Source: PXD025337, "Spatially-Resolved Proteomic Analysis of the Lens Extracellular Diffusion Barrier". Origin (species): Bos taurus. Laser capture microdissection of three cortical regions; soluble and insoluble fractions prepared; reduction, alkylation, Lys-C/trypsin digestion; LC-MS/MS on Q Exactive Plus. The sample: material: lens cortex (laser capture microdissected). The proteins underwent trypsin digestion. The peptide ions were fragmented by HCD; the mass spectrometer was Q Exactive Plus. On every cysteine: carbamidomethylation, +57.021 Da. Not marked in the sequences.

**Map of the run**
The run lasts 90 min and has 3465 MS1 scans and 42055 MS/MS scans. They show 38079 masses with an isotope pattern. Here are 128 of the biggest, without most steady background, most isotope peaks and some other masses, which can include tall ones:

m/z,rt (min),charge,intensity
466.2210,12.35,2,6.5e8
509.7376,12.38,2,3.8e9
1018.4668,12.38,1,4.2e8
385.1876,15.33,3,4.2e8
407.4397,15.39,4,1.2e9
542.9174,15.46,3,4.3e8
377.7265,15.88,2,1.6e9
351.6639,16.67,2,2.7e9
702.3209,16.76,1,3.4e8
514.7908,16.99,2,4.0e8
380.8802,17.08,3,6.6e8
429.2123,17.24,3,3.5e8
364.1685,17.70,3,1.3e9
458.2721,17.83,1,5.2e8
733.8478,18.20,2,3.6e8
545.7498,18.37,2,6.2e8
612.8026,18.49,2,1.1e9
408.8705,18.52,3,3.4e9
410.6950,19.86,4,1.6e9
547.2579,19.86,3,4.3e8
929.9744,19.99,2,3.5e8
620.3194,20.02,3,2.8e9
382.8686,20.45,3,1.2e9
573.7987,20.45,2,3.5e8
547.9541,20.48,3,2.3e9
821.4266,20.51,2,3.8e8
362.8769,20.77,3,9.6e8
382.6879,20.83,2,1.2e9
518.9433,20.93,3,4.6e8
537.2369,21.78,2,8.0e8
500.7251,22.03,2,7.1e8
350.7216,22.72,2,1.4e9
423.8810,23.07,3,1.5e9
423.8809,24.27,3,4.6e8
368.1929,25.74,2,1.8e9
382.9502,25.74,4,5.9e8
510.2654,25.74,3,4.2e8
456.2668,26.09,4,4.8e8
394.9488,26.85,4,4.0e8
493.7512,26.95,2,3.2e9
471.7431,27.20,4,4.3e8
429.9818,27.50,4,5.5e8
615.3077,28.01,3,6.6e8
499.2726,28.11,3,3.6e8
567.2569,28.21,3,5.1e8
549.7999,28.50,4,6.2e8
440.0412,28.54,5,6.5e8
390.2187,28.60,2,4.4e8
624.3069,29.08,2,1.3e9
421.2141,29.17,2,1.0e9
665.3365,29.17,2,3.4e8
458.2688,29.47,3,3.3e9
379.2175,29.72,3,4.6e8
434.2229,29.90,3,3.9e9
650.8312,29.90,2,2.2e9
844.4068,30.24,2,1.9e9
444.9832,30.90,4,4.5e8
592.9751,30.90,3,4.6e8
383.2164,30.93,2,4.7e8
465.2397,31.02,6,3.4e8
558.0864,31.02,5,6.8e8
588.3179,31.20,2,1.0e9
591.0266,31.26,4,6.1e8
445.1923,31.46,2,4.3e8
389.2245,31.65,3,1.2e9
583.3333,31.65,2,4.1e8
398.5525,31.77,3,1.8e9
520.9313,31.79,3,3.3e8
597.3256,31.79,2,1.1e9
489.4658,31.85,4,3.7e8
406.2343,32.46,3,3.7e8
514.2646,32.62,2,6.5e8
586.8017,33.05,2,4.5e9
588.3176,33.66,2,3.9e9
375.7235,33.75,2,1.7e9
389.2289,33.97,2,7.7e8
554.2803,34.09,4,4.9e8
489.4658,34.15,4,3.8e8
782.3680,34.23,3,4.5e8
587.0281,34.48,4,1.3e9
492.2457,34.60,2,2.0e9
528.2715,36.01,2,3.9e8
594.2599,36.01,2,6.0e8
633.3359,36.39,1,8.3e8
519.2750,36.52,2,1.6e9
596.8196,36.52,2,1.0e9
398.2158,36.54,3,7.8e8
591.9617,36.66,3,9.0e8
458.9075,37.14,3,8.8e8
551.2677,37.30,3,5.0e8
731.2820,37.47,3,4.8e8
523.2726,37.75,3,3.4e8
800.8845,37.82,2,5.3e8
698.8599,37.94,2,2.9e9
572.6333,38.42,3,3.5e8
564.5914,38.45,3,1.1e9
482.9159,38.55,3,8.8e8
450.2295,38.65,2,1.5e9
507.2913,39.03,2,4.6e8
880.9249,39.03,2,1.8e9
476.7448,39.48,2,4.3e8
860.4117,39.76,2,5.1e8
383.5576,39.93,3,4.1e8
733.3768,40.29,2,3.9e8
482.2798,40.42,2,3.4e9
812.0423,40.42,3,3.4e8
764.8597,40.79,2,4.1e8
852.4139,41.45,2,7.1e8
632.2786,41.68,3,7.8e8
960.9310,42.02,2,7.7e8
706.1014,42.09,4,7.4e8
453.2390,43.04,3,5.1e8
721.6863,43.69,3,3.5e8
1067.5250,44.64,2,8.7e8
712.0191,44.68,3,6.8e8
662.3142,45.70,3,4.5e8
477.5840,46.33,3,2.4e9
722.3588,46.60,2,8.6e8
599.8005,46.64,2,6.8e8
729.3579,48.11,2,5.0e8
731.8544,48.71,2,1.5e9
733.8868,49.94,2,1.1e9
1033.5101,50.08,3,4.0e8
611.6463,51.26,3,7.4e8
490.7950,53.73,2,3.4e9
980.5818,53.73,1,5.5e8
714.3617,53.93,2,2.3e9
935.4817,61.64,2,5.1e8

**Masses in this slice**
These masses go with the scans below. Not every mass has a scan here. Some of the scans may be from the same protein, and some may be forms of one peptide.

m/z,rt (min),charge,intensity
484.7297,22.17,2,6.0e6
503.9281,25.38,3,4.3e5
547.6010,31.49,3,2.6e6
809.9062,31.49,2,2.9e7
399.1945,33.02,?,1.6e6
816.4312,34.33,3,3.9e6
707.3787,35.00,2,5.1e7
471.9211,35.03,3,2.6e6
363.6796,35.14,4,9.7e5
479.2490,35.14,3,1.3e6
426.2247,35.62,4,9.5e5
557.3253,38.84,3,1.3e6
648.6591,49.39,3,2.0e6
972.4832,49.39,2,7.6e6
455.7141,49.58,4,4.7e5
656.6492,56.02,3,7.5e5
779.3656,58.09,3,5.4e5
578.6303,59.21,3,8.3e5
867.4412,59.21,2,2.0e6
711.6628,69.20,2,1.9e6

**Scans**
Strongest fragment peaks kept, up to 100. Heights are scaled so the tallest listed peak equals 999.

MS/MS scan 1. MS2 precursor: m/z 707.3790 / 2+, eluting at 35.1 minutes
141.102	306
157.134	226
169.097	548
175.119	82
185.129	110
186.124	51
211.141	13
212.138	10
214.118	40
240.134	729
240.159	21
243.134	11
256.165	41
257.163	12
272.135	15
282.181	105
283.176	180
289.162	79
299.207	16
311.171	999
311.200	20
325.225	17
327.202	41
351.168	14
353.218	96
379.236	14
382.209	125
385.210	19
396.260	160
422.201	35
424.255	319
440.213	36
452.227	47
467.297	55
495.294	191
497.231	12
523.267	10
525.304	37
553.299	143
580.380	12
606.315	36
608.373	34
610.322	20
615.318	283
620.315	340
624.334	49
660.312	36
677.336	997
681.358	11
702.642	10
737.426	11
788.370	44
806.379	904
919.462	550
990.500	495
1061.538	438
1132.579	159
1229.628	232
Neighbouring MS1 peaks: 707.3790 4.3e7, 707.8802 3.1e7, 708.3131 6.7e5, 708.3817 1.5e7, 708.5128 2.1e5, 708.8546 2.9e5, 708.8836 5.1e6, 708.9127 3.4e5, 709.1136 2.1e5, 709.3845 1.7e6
Identified fragments: internal-PA-CO (141.10), a2 (157.13), internal-PA (169.10), y1 (175.12), b2 (185.13), internal-AAA (214.12), internal-PAA (240.13), internal-IE (243.13), internal-AAI (256.17), y2-NH3 (272.14), b3 (282.18), y2 (289.16), internal-PAAA (311.17), a4 (325.23), internal-AAAI (327.20), b4 (353.22), internal-AAIE (385.21), a5 (396.26), b5 (424.26), y3 (452.23), a6 (467.30), b6 (495.29), y4 (523.27), internal-PAAAIE (553.30), a7 (580.38), y12-H2O(2+) (606.32), b7 (608.37), y12(2+) (615.32), y5 (620.32), y6-NH3 (660.31), y6 (677.34), b8 (737.43), y7-H2O (788.37), y7 (806.38), y8 (919.46), y9 (990.50), y10 (1061.54), y11 (1132.58), y12 (1229.63)
Proposed sequence: ALPAAAIEGPAYNR
Conf.: 0.99
Competing matches: none

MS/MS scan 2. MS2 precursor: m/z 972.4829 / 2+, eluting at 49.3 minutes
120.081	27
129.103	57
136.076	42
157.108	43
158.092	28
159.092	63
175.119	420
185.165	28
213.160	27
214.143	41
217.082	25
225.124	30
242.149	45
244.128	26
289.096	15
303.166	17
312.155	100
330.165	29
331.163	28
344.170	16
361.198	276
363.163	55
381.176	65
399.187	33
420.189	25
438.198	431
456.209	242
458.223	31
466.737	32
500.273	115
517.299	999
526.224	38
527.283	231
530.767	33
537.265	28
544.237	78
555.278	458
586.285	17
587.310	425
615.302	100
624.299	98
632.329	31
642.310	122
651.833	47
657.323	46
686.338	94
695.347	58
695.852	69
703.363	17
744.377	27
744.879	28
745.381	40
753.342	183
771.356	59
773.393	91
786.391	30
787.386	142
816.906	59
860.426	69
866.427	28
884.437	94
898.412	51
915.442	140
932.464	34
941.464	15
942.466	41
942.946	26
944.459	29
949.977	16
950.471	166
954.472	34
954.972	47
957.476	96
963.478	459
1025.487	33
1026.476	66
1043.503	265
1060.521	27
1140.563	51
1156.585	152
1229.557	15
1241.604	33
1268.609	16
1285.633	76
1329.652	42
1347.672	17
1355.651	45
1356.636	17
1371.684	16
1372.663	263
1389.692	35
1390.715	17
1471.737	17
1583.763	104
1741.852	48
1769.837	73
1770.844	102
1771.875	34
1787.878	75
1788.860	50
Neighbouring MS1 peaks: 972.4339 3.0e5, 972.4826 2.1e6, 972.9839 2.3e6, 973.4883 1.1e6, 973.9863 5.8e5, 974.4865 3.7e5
Identified fragments: y1-H2O (157.11), y1-NH3 (158.09), imm(W) (159.09), y1 (175.12), internal-SE (217.08), b2 (225.12), internal-IQ (242.15), internal-SGV (244.13), b3 (312.16), internal-SEI (330.17), internal-SSGV (331.16), y2-NH3 (344.17), y2 (361.20), b4-H2O (381.18), b4 (399.19), b5-H2O (438.20), b5 (456.21), internal-SEIQ (458.22), y3-NH3 (500.27), y3 (517.30), a6 (527.28), y8(2+) (530.77), b6-H2O (537.27), b6 (555.28), y9(2+) (587.31), y4-NH3 (615.30), b7-H2O (624.30), y4 (632.33), b7 (642.31), y10(2+) (651.83), y5-NH3 (686.34), y11(2+) (695.35), y11(2+) 13C (695.85), y5 (703.36), y12(2+) (744.88), y12(2+) 13C (745.38), b8-H2O (753.34), b8 (771.36), y13(2+) (773.39), y6-NH3 (787.39), y14(2+) (816.91), y15(2+) (860.43), b9-H2O (866.43), b9 (884.44), y7-NH3 (915.44), y7 (932.46), precursor-H2O(2+) (963.48), y8-NH3 (1043.50), y8 (1060.52), b11 (1140.56), y9-NH3 (1156.59), b12 (1241.60), y10-NH3 (1285.63), y11-H2O (1371.68), y11-NH3 (1372.66), y11 (1389.69), y12-NH3 (1471.74), b15 (1583.76), a16 (1741.85), b16 (1769.84), b16 13C (1770.84)
Proposed sequence: [Gln->pyro-Glu]-QLSSGVSEIQQTADRWR
Conf.: 0.99
Competing matches: none

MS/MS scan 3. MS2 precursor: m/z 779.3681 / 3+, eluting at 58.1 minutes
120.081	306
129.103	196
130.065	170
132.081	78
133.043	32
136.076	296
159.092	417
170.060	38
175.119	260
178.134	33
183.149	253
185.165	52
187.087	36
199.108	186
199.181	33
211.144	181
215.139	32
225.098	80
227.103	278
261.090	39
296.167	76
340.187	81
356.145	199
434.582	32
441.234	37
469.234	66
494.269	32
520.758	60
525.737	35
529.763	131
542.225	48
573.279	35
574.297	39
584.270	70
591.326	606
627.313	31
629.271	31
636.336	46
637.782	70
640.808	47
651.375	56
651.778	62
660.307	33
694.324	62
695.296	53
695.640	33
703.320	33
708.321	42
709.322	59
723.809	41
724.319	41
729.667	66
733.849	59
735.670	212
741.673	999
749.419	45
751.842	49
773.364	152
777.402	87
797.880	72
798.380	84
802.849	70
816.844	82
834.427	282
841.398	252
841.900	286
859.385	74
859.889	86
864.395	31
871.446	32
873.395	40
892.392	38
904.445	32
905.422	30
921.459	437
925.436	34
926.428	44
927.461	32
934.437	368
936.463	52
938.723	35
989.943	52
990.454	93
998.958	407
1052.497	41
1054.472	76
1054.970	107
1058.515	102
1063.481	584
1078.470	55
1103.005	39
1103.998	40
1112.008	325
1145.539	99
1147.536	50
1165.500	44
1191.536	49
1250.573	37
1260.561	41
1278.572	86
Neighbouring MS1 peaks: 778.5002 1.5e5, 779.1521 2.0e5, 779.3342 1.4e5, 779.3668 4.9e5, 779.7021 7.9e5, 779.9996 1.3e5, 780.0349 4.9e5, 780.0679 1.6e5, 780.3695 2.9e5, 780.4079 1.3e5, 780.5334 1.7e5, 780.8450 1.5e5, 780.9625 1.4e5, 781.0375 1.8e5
Identified fragments: no ion series assigned
Proposed sequence: unidentified

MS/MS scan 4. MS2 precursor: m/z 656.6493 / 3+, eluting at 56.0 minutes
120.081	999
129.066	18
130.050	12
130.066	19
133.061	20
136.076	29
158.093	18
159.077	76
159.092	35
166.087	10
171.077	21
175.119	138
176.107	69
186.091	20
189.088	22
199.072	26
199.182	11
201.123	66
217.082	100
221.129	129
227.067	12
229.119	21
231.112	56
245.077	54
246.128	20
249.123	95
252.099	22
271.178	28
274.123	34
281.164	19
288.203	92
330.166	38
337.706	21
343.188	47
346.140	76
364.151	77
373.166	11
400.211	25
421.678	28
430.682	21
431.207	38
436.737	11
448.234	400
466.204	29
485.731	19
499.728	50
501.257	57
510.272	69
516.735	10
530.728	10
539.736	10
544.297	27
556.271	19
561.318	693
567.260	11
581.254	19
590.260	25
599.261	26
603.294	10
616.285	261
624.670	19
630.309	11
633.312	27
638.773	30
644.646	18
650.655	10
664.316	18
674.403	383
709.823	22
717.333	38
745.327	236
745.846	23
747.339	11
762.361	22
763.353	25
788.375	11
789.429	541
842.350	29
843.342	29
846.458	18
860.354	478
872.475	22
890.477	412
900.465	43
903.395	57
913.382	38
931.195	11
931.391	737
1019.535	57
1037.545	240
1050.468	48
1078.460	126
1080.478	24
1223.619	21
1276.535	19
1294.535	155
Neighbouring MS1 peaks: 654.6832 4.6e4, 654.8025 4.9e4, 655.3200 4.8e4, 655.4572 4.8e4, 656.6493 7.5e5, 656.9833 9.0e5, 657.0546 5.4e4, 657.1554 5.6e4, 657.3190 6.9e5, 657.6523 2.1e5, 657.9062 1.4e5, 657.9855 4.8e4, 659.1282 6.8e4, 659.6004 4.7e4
Identified fragments: imm(F) (120.08), y1-NH3 (158.09), internal-GT (159.08), imm(W) (159.09), y1 (175.12), internal-TD-CO (189.09), internal-TD-H2O (199.07), internal-DI-CO (201.12), internal-TD (217.08), internal-FT-CO (221.13), internal-DE-H2O (227.07), internal-DI (229.12), internal-FT-H2O (231.11), internal-DE (245.08), internal-LC-CO (246.13), internal-FT (249.12), y2-NH3 (271.18), internal-LC (274.12), y4(2+) (281.16), y2 (288.20), internal-TDI (330.17), y5(2+) (337.71), b2 (343.19), internal-FTD-H2O (346.14), internal-FTD (364.15), b6(2+) (373.17), b3 (400.21), b7-H2O(2+) (421.68), b7(2+) (430.68), y3-NH3 (431.21), y7-H2O(2+) (436.74), y3 (448.23), b8(2+) (466.20), b4 (501.26), y8-H2O(2+) (510.27), b9-H2O(2+) (530.73), b9(2+) (539.74), y4-NH3 (544.30), y4 (561.32), b10-H2O(2+) (581.25), b10(2+) (590.26), b5-NH3 (599.26), b5 (616.29), y5 (674.40), a6 (717.33), b6 (745.33), y6 (789.43), b7-H2O (842.35), b7 (860.35), y7-H2O (872.48), y7 (890.48), a8 (903.40), b8-H2O (913.38), b8 (931.39), y8-H2O (1019.54), y8 (1037.55), a9 (1050.47), b9 (1078.46), y10 (1223.62), b11-H2O (1276.54), b11 (1294.54)
Proposed sequence: RWGTDEDAFTDILCLR
Conf.: 0.99
Competing matches: none

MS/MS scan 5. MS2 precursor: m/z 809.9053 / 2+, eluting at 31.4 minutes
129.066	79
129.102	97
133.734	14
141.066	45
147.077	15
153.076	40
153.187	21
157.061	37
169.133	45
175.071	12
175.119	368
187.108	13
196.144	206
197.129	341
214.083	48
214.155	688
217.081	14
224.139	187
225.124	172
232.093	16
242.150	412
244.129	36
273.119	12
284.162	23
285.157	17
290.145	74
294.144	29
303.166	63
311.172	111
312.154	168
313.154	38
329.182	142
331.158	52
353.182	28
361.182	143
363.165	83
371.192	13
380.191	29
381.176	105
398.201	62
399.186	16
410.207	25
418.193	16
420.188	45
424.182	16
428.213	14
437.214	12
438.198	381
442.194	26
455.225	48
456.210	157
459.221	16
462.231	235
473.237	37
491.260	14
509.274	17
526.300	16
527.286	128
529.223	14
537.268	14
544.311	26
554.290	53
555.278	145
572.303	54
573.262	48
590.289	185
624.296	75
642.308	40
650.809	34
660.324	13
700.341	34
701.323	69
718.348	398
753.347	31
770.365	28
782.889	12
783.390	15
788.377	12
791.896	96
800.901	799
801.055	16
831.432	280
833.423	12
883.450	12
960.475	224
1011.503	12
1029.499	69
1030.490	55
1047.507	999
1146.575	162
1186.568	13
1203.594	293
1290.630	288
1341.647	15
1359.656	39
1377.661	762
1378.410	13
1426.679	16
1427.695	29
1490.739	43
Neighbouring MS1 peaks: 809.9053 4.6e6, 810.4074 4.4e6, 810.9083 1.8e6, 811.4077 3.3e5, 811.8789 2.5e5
Identified fragments: internal-SS-CO (147.08), internal-SS-H2O (157.06), internal-SS (175.07), y1 (175.12), internal-VS (187.11), internal-SSG-H2O (214.08), a2 (214.16), internal-SE (217.08), b2-H2O (224.14), b2-NH3 (225.12), internal-SSG (232.09), b2 (242.15), internal-SGV (244.13), y2-NH3 (273.12), y2 (290.15), b3-H2O (311.17), b3-NH3 (312.15), b3 (329.18), internal-SSGV (331.16), internal-EIQ-H2O (353.18), y3 (361.18), internal-EIQ (371.19), b4-H2O (398.20), b4-NH3 (399.19), b5-H2O (455.23), b5-NH3 (456.21), y4 (462.23), b5 (473.24), a6 (544.31), b6-H2O (554.29), b6-NH3 (555.28), b6 (572.30), y5-NH3 (573.26), y5 (590.29), b7-NH3 (642.31), y6-H2O (700.34), y6-NH3 (701.32), y6 (718.35), b8-H2O (770.37), b8 (788.38), precursor-H2O(2+) (800.90), y7 (831.43), b9-H2O (883.45), y8 (960.48), b10-H2O (1011.50), y9-H2O (1029.50), y9 (1047.51), y10 (1146.58), y11-NH3 (1186.57), y11 (1203.59), y12 (1290.63), y13-H2O (1359.66), y13 (1377.66), b14-H2O (1426.68), y14 (1490.74)
Proposed sequence: QLSSGVSEIQQTADR
Conf.: 0.99
Competing matches: none

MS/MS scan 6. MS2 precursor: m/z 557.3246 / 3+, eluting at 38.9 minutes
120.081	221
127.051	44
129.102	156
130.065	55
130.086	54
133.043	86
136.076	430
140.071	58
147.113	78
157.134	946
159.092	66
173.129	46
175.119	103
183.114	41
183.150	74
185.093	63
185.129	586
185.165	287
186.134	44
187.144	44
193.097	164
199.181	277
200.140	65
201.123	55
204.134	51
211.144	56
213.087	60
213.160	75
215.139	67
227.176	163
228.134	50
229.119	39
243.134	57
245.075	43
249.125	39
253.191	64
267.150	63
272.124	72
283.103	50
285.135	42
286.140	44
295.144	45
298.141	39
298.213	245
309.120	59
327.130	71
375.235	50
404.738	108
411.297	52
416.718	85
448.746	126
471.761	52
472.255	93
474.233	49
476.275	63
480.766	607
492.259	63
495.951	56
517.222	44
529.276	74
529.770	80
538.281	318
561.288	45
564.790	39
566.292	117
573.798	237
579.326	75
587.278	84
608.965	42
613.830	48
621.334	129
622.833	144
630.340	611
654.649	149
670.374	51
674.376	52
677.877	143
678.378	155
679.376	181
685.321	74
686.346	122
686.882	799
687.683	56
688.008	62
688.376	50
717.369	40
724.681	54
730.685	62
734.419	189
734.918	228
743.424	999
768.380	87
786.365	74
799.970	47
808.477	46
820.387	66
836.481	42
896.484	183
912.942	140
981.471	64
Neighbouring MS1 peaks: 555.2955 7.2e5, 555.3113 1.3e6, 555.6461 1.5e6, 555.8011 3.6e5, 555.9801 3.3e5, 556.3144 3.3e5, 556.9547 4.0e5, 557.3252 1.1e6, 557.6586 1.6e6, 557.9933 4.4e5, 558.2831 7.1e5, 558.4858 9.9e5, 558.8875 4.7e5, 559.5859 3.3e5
Identified fragments: y1-H2O (129.10), y1-NH3 (130.09), y1 (147.11), a2 (157.13), internal-SL-CO (173.13), internal-SL-H2O (183.11), b2 (185.13), b2 13C (186.13), internal-LL-CO (199.18), internal-SL (201.12), internal-LL (227.18), internal-DE (245.08), b3 (298.21), b4 (411.30), y8-H2O(2+) (471.76), y8-NH3(2+) (472.26), y4 (476.28), y8(2+) (480.77), y13(3+) (495.95), y9-H2O(2+) (529.28), y9-NH3(2+) (529.77), y9(2+) (538.28), y10-H2O(2+) (564.79), y10(2+) (573.80), y11-H2O(2+) (621.33), y11(2+) (630.34), y12-H2O(2+) (677.88), y12-H2O(2+) 13C (678.38), y12(2+) (686.88), y13-H2O(2+) (734.42), y13-NH3(2+) (734.92), y13(2+) (743.42), y14(2+) (799.97)
Proposed sequence: ALLILAN[Deamidated]GRRDESLK
Conf.: 0.99
Competing matches: none

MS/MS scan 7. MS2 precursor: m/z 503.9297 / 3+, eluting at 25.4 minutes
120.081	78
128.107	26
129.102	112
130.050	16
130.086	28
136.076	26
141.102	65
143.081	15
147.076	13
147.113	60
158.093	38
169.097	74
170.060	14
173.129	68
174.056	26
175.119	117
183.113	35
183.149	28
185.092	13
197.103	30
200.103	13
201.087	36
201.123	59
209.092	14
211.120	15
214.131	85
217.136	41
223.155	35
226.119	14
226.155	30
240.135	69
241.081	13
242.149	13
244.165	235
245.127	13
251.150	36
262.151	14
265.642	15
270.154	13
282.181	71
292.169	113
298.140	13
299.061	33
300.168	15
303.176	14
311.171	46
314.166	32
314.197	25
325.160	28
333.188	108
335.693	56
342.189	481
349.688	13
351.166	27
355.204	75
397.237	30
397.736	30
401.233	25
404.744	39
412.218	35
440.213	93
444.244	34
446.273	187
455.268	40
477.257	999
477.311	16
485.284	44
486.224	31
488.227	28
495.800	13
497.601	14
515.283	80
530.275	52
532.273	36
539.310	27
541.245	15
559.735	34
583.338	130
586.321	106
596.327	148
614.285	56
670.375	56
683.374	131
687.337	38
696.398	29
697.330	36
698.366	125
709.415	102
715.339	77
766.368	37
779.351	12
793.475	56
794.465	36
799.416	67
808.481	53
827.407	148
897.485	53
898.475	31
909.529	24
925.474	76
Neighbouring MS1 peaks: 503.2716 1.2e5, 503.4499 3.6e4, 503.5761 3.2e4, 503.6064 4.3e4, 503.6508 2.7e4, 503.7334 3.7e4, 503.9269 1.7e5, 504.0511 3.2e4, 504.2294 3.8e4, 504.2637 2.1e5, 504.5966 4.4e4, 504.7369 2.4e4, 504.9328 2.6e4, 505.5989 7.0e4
Identified fragments: y1-H2O (129.10), y1-NH3 (130.09), y1 (147.11), b3(2+) (201.12), a2 (217.14), y2-H2O (226.16), internal-PAA (240.14), y2 (244.17), b4(2+) (265.64), internal-EPA (298.14), internal-PAAA (311.17), b5(2+) (314.17), y7-H2O(2+) (333.19), y7(2+) (342.19), b6(2+) (349.69), b3 (401.23), internal-PAAAE (440.21), y4 (444.24), y5 (515.28), b4 (530.28), y6 (586.32), a6 (670.38), y7 (683.37), b6 (698.37), a7 (799.42), b7 (827.41)
Proposed sequence: MLREPAEPAAAEPK
Conf.: 0.99
Competing matches: none

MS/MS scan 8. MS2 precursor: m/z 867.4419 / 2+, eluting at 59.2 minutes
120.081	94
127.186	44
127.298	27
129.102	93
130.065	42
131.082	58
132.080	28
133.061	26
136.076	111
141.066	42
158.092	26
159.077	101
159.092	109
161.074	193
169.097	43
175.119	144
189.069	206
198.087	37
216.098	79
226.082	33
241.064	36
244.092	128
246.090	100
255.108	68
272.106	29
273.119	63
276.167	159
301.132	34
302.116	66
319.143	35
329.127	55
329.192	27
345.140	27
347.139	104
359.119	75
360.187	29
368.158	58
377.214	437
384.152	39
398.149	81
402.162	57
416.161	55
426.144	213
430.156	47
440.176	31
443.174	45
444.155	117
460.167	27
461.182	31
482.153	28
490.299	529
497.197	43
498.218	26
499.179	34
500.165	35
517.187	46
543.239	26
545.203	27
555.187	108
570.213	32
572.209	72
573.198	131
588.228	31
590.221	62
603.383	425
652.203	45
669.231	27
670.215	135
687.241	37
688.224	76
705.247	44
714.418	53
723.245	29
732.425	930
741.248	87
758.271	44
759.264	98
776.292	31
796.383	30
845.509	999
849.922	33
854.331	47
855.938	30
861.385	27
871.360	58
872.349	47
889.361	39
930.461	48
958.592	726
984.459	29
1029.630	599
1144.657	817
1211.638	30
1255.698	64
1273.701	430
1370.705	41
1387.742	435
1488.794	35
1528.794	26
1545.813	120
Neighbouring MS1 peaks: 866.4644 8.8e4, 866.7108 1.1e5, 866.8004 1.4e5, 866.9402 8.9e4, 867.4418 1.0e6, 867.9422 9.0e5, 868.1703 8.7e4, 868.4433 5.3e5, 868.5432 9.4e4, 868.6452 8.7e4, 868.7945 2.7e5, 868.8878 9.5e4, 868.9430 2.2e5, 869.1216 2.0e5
Identified fragments: internal-GT-CO (131.08), internal-GT-H2O (141.07), y1-NH3 (158.09), internal-GT (159.08), a2 (161.07), y1 (175.12), b2 (189.07), internal-TN-H2O (198.09), internal-TN (216.10), internal-NE-H2O (226.08), internal-NE (244.09), b3 (246.09), internal-GTN-H2O (255.11), internal-GTN (273.12), y2 (276.17), a4 (319.14), b4-H2O (329.13), internal-TNE (345.14), b4 (347.14), internal-NED (359.12), y3-NH3 (360.19), y3 (377.21), internal-GTNE (402.16), internal-NEDA (430.16), b5-H2O (443.17), b5-NH3 (444.16), internal-TNED (460.17), b5 (461.18), y4 (490.30), b6-H2O (572.21), b6-NH3 (573.20), b6 (590.22), y5 (603.38), b7-H2O (687.24), b7-NH3 (688.22), b7 (705.25), y6-H2O (714.42), y6 (732.43), b8-H2O (758.27), b8-NH3 (759.26), b8 (776.29), y7 (845.51), b9-H2O (871.36), b9-NH3 (872.35), y8 (958.59), y9 (1029.63), y10 (1144.66), y11-H2O (1255.70), y11 (1273.70), y12-NH3 (1370.71), y12 (1387.74), y13 (1488.79), y14-NH3 (1528.79), y14 (1545.81)
Proposed sequence: GMGTNEDALIEILTTR
Conf.: 0.99
Competing matches: none

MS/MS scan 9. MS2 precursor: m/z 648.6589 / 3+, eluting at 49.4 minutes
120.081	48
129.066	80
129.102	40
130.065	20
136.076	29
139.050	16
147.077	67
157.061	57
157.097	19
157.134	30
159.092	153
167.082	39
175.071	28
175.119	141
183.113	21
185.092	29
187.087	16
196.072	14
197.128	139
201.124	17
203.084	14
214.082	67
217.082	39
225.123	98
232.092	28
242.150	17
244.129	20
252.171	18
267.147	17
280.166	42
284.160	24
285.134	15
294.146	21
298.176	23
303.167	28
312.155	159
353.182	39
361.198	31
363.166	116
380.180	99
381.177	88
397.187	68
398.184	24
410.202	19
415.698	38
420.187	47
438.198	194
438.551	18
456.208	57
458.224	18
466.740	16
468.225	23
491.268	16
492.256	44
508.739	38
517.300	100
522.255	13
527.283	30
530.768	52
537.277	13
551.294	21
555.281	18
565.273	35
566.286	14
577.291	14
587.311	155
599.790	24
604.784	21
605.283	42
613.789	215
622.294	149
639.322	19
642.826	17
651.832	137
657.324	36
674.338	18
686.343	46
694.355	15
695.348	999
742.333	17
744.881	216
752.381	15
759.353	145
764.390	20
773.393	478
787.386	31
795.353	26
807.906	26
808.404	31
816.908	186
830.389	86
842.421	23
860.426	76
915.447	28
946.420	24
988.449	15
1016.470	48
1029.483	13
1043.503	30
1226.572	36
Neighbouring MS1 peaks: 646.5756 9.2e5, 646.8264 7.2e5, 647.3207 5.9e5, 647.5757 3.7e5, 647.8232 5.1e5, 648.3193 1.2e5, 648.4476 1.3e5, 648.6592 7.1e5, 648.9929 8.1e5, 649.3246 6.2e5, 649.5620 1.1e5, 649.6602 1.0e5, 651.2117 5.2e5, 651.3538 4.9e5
Same neutral mass as scan 2, in a different charge state and at about the same time. Shared peaks include that scan's y8(2+), y9(2+), y10(2+), y11(2+), y12(2+), y13(2+), y14(2+) and y15(2+).
Identified fragments: internal-GV-CO (129.10), internal-SS-CO (147.08), internal-SS-H2O (157.06), internal-GV (157.10), imm(W) (159.09), internal-SS (175.07), y1 (175.12), internal-LS-H2O (183.11), a2 (197.13), internal-LS (201.12), internal-SSG-H2O (214.08), internal-SE (217.08), b2 (225.12), internal-SSG (232.09), internal-IQ (242.15), internal-SGV (244.13), a3 (284.16), b3-H2O (294.15), b3 (312.16), y2 (361.20), b4-H2O (381.18), b5-H2O (438.20), b5 (456.21), y7-NH3(2+) (458.22), y7(2+) (466.74), y3 (517.30), y8-NH3(2+) (522.26), a6 (527.28), y8(2+) (530.77), b6 (555.28), y9(2+) (587.31), y10-H2O(2+) (642.83), y10(2+) (651.83), y5-NH3 (686.34), y11(2+) (695.35), y12(2+) (744.88), y13-H2O(2+) (764.39), y13(2+) (773.39), y6-NH3 (787.39), y14-H2O(2+) (807.91), y14-H2O(2+) 13C (808.40), y14(2+) (816.91), y15(2+) (860.43), y7-NH3 (915.45), y8-NH3 (1043.50)
Proposed sequence: [Gln->pyro-Glu]-QLSSGVSEIQQTADRWR
Conf.: 0.99
Competing matches: none

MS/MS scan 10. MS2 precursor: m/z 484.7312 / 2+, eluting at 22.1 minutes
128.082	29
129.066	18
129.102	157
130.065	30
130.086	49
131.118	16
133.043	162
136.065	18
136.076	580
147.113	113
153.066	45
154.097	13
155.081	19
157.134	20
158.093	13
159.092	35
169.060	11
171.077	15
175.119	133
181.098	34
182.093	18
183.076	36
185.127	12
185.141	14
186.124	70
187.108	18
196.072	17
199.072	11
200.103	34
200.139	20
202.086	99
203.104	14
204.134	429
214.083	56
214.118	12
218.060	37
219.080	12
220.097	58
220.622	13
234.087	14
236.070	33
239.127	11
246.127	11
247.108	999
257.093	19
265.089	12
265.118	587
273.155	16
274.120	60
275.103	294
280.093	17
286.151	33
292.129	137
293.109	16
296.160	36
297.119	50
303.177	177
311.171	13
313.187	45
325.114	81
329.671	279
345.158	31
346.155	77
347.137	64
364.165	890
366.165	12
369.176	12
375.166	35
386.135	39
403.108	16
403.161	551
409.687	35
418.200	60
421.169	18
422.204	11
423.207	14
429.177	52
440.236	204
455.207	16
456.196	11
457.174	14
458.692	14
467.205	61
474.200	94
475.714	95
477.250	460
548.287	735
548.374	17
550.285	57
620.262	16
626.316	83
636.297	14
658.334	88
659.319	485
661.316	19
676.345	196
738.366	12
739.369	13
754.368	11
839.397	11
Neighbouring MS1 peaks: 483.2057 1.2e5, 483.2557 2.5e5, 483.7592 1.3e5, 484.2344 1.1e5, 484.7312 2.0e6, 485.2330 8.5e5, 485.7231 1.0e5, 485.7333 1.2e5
Identified fragments: y1-H2O (129.10), y1-NH3 (130.09), imm(C(cam)) (133.04), imm(Y) (136.08), y1 (147.11), internal-AL-CO (157.13), internal-AL (185.13), y2-H2O (186.12), y2-NH3 (187.11), internal-QA (200.10), y2 (204.13), internal-CG (218.06), y4(2+) (239.13), internal-LC-CO (246.13), a2 (265.12), internal-LC (274.12), b2-H2O (275.10), internal-YQ (292.13), b2 (293.11), internal-QAL (313.19), internal-ALC (345.16), y3-H2O (346.16), y3-NH3 (347.14), y3 (364.17), b3-H2O (403.16), b3 (421.17), b4-H2O (474.20), y4 (477.25), y5 (548.29), y6-NH3 (659.32), y6 (676.35)
Proposed sequence: EYQALCGK
Conf.: 0.99
Competing matches: none

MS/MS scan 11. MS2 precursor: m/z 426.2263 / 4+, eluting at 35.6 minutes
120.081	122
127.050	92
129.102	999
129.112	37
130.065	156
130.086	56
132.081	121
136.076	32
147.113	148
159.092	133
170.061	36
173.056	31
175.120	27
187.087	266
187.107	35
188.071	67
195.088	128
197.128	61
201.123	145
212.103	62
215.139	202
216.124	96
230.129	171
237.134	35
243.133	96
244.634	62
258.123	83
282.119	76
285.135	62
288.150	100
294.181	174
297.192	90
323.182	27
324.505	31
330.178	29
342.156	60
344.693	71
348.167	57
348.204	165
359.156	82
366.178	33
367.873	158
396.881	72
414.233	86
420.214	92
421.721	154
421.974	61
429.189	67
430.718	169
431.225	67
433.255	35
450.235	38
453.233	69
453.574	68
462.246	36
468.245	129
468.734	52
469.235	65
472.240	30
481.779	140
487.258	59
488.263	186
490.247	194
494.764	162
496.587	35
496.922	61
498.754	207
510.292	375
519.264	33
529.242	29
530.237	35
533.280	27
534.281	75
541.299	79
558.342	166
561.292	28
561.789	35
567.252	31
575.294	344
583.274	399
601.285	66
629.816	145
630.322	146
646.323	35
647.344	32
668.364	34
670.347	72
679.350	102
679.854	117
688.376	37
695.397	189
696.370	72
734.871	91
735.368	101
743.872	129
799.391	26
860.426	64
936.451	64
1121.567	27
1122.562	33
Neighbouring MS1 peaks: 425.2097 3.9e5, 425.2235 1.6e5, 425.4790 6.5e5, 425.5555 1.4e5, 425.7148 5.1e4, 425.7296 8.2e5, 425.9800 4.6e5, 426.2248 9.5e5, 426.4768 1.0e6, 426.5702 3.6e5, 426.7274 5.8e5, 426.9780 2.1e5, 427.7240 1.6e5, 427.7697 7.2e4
Identified fragments: imm(F) (120.08), y1-H2O (129.10), y1-NH3 (130.09), y1 (147.11), a2 (215.14), y3(2+) (216.12), y6(3+) (230.13), b2 (243.13), y4(2+) (244.63), internal-SGH (282.12), y5(2+) (288.15), y2 (294.18), y9(3+) (330.18), internal-GHF (342.16), y6(2+) (344.69), internal-KDD (359.16), y10(3+) (367.87), internal-DLKG (414.23), precursor-H2O(4+) (421.72), precursor-H2O(4+) 13C (421.97), internal-SGHF (429.19), y8(2+) (430.72), b4-H2O (468.25), internal-LKDD (472.24), y13(3+) (487.26), y4 (488.26), y9(2+) (494.76), b9-H2O(2+) (498.75), b14(3+) (519.26), y5 (575.29), b5-H2O (583.27), b5 (601.29), y6 (688.38), y8 (860.43)
Proposed sequence: ELKDDLKGDLSGHFK
Conf.: 0.99
Competing matches: none

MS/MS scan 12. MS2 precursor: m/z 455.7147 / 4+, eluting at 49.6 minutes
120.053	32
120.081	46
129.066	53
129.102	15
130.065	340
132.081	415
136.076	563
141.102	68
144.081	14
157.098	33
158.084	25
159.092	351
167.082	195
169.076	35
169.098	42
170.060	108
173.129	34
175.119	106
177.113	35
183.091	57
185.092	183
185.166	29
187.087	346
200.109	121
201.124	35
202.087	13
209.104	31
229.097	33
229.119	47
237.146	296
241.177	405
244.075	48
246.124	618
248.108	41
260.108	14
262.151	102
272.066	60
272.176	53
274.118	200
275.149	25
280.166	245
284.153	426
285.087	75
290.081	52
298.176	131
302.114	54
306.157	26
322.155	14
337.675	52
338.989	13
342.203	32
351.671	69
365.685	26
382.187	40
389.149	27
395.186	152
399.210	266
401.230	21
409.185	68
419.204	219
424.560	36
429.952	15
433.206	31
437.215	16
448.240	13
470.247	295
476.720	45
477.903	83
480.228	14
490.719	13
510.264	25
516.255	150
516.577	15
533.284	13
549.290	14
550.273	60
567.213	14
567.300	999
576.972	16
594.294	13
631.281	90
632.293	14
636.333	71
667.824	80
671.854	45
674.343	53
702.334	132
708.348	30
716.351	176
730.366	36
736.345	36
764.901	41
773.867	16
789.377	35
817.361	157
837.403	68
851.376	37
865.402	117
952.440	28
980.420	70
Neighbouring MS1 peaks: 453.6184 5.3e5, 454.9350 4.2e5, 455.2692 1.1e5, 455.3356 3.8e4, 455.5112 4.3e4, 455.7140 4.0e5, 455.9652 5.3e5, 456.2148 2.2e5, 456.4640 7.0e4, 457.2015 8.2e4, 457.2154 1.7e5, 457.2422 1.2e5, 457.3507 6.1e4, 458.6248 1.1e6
Identified fragments: imm(F) (120.08), imm(Y) (136.08), internal-PA-CO (141.10), imm(W) (159.09), internal-PA (169.10), y1 (175.12), y3(2+) (200.11), internal-AH (209.10), a2 (246.12), y2 (262.15), b2 (274.12), y5-H2O(2+) (275.15), y5(2+) (284.15), internal-WD (302.11), y7(3+) (306.16), y6(2+) (365.69), y3-NH3 (382.19), b3 (389.15), b6(2+) (395.19), y3 (399.21), internal-PFR (401.23), internal-FRD (419.20), y4 (470.25), y11(3+) (477.90), internal-DPFR (516.26), y5-H2O (549.29), y5-NH3 (550.27), y5 (567.30), y9(2+) (594.29), y10(2+) (667.82), internal-PFRDW (702.33), y11(2+) (716.35), y6 (730.37), y12(2+) (773.87), b6 (789.38), internal-PFRDWY (865.40)
Proposed sequence: SWDPFRDWYPAHSR
Conf.: 0.99
Competing matches: none

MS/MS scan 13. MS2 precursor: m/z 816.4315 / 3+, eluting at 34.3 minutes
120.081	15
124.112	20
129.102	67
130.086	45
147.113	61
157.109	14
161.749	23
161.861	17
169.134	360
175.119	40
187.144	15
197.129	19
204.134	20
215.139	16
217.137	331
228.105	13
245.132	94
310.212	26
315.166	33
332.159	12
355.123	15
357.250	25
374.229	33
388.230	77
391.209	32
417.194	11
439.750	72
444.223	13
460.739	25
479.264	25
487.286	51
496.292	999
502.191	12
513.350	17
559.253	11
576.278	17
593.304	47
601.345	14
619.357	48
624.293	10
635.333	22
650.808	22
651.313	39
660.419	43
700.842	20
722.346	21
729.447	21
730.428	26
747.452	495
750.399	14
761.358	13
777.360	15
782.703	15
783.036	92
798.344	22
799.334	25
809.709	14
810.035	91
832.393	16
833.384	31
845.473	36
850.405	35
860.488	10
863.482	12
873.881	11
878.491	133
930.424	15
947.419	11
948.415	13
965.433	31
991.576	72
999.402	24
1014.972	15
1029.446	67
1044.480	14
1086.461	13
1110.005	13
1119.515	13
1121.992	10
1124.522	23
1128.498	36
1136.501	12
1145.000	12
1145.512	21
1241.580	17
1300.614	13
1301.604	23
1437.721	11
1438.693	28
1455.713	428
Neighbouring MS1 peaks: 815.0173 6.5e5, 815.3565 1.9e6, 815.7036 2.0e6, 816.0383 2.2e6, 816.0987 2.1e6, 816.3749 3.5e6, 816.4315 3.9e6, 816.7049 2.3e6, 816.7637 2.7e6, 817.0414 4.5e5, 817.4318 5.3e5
Identified fragments: no ion series assigned
Proposed sequence: none found

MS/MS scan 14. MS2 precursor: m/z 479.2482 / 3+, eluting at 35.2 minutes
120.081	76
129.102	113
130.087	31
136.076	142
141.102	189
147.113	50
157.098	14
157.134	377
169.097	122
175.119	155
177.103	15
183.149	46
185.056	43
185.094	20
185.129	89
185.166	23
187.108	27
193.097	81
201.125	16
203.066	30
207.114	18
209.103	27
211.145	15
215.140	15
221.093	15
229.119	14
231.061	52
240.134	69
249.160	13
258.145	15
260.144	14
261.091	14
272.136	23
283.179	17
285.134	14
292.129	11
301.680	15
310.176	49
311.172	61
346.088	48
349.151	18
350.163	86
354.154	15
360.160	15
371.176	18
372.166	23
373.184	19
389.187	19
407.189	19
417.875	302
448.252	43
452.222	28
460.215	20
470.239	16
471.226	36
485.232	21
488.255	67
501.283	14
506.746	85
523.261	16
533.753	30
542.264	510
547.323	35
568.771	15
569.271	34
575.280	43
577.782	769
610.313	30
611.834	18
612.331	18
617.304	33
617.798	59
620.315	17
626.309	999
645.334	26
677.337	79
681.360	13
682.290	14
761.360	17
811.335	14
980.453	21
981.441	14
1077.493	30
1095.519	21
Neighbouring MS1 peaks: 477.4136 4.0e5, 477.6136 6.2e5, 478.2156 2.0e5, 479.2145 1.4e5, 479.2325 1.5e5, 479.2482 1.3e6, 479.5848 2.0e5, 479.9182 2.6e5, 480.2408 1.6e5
Compared with scan 1, the neutral mass is about 21.98 Da heavier. Recurring here: that scan's b2, y1, y3, y4, y5 and y6. Shifted by that mass, divided by the ion's charge: that scan's y12(2+) to 626.31.
Identified fragments: imm(Y) (136.08), internal-PA-CO (141.10), a2 (157.13), internal-PA (169.10), y1 (175.12), internal-LP-CO (183.15), b2 (185.13), internal-LP (211.15), internal-PAA (240.13), y2-NH3 (272.14), internal-PAAA (311.17), internal-AYN (349.15), internal-AAIE[Cation:Na] (407.19), y12(3+) (417.88), y3 (452.22), y8(2+) (471.23), y9(2+) (506.75), y4 (523.26), y10-NH3(2+) (533.75), y10(2+) (542.26), y11-NH3(2+) (569.27), internal-PAAAIE[Cation:Na] (575.28), y11(2+) (577.78), y12-H2O(2+) (617.30), y12-NH3(2+) (617.80), y5 (620.32), y12(2+) (626.31), y6 (677.34), y7-NH3 (811.34)
Proposed sequence: ALPAAAIEGPAYNR and a sodium ion in place of a proton (+21.982 Da), position not fixed by the fragments
Conf.: 0.90
Competing matches: none

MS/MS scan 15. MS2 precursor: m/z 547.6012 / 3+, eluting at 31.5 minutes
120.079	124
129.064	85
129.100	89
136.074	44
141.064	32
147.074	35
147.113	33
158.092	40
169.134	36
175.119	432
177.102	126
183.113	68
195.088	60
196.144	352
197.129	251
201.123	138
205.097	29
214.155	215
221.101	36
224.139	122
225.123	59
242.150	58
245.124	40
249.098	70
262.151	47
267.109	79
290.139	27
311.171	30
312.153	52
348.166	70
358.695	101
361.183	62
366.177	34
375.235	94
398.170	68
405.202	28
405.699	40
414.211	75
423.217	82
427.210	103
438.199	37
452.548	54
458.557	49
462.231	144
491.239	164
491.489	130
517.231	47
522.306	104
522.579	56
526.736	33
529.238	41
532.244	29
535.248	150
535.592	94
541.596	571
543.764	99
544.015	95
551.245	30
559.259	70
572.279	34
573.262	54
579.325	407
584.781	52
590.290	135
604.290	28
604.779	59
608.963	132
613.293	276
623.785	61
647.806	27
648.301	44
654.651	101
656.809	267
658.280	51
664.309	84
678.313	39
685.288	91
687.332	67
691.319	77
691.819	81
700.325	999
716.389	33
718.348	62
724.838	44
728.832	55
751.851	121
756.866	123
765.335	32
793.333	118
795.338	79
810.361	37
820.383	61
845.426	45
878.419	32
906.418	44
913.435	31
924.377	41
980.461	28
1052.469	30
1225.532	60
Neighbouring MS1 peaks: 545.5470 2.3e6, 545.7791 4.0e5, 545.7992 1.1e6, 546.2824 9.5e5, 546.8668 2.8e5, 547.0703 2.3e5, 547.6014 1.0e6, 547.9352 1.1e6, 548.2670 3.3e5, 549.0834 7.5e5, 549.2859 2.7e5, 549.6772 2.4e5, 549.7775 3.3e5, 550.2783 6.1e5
Relative to scan 5, the neutral mass is about 21.99 Da heavier. The peaks in common include scan 5's b2, y1, y3, y4, y5 and y6. Shifted by that mass: that scan's b8 to 810.36.
Identified fragments: y1-NH3 (158.09), y1 (175.12), internal-LS-H2O (183.11), internal-LS (201.12), a2 (214.16), b2-H2O (224.14), b2-NH3 (225.12), b2 (242.15), b3-H2O (311.17), b3-NH3 (312.15), y3 (361.18), y4 (462.23), y9-NH3(2+) (526.74), y9(2+) (535.25), precursor-H2O(3+) (541.60), y5-H2O (572.28), y5-NH3 (573.26), y10(2+) (584.78), y5 (590.29), y11-H2O(2+) (604.29), y11-NH3(2+) (604.78), y11(2+) (613.29), y12-H2O(2+) (647.81), y12-NH3(2+) (648.30), y12(2+) (656.81), y13-H2O(2+) (691.32), y13-H2O(2+) 13C (691.82), y13(2+) (700.33), y6 (718.35), y14(2+) (756.87), b8-NH3 (793.33), b8 (810.36), b9-NH3 (906.42), y9-NH3 (1052.47)
Proposed sequence: QLSSGVSEIQQTADR with a sodium ion in place of a proton (+21.982 Da); the site is not settled
Conf.: 0.90
Competing matches: none

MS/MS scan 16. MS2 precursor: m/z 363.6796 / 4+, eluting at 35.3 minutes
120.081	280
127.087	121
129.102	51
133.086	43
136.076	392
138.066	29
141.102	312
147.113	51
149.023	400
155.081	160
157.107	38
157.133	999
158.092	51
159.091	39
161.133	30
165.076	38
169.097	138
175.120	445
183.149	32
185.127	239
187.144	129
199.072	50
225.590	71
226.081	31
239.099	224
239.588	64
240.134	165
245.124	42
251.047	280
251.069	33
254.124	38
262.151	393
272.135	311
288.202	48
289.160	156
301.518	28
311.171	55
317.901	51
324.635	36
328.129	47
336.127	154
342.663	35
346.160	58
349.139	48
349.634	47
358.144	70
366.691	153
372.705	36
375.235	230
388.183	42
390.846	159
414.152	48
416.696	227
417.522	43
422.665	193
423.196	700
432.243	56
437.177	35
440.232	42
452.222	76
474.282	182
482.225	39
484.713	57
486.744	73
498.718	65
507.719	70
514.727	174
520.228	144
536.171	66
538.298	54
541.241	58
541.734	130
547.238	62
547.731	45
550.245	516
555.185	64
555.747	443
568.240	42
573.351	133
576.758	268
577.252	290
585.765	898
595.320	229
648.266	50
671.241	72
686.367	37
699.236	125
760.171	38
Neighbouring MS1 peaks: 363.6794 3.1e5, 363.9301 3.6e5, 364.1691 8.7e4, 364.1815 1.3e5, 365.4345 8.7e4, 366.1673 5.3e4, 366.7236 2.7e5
Against scan 1, the neutral mass is about 37.95 Da heavier. Shared peaks include that scan's b2, y1, y2 and y3.
Identified fragments: internal-GP-CO (127.09), imm(Y) (136.08), internal-PA-CO (141.10), internal-GP (155.08), y1-H2O (157.11), a2 (157.13), y1-NH3 (158.09), internal-PA (169.10), y1 (175.12), b2 (185.13), internal-PAA (240.13), y2-NH3 (272.14), y2 (289.16), internal-PAAA (311.17), y7-NH3(2+) (414.15), y7(2+) (422.67), y3 (452.22), y9(2+) (514.73), y10-H2O(2+) (541.24), y10-NH3(2+) (541.73), y10(2+) (550.25), y11-H2O(2+) (576.76), y11-NH3(2+) (577.25), y11(2+) (585.77)
Proposed sequence: ALPAAAIEGPAYNR, carrying a calcium ion in place of two protons (+37.947 Da) at an undetermined site
Conf.: 0.90
Competing matches: none

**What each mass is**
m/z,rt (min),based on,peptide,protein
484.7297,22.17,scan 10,EYQALCGK,ANXA3
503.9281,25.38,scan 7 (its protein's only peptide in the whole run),MLREPAEPAAAEPK,PDLIM4 (rests on one peptide)
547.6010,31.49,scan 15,QLSSGVSEIQQTADR with a sodium ion in place of a proton (+21.982 Da) (unlocalised),HSPB1
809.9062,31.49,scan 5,QLSSGVSEIQQTADR,HSPB1
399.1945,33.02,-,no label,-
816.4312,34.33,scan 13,no label,-
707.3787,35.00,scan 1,ALPAAAIEGPAYNR,HSPB1
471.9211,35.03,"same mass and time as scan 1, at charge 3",ALPAAAIEGPAYNR,HSPB1
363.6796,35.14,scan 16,"ALPAAAIEGPAYNR and a calcium ion in place of two protons (+37.947 Da), position not fixed by the fragments",HSPB1
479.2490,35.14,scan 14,ALPAAAIEGPAYNR + a sodium ion in place of a proton (+21.982 Da) (site open),HSPB1
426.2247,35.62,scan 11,ELKDDLKGDLSGHFK,ANXA3
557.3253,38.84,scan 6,ALLILAN[Deamidated]GRRDESLK,ANXA3
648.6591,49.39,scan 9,[Gln->pyro-Glu]-QLSSGVSEIQQTADRWR,HSPB1
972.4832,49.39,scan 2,[Gln->pyro-Glu]-QLSSGVSEIQQTADRWR,HSPB1
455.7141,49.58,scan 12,SWDPFRDWYPAHSR,HSPB1
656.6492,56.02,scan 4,RWGTDEDAFTDILCLR,ANXA3 (or a close relative)
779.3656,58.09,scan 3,no label,-
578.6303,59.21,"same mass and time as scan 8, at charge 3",GMGTNEDALIEILTTR,ANXA3
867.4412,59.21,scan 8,GMGTNEDALIEILTTR,ANXA3
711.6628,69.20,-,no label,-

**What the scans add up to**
- Scans 1, 2, 5, 9, 12, 14, 15 and 16: 4 peptides of Heat shock protein beta-1 (HSPB1, Q3T149). These scans cover residues 15-28, 58-71 and 76-92 of its 201 residues.
- Scans 4, 6, 8, 10 and 11: 5 peptides of Annexin A3 (ANXA3, Q3SWX7). These scans cover residues 59-81, 105-120, 155-169 and 189-204 of its 323 residues. 1 of the peptides could also come from a close relative.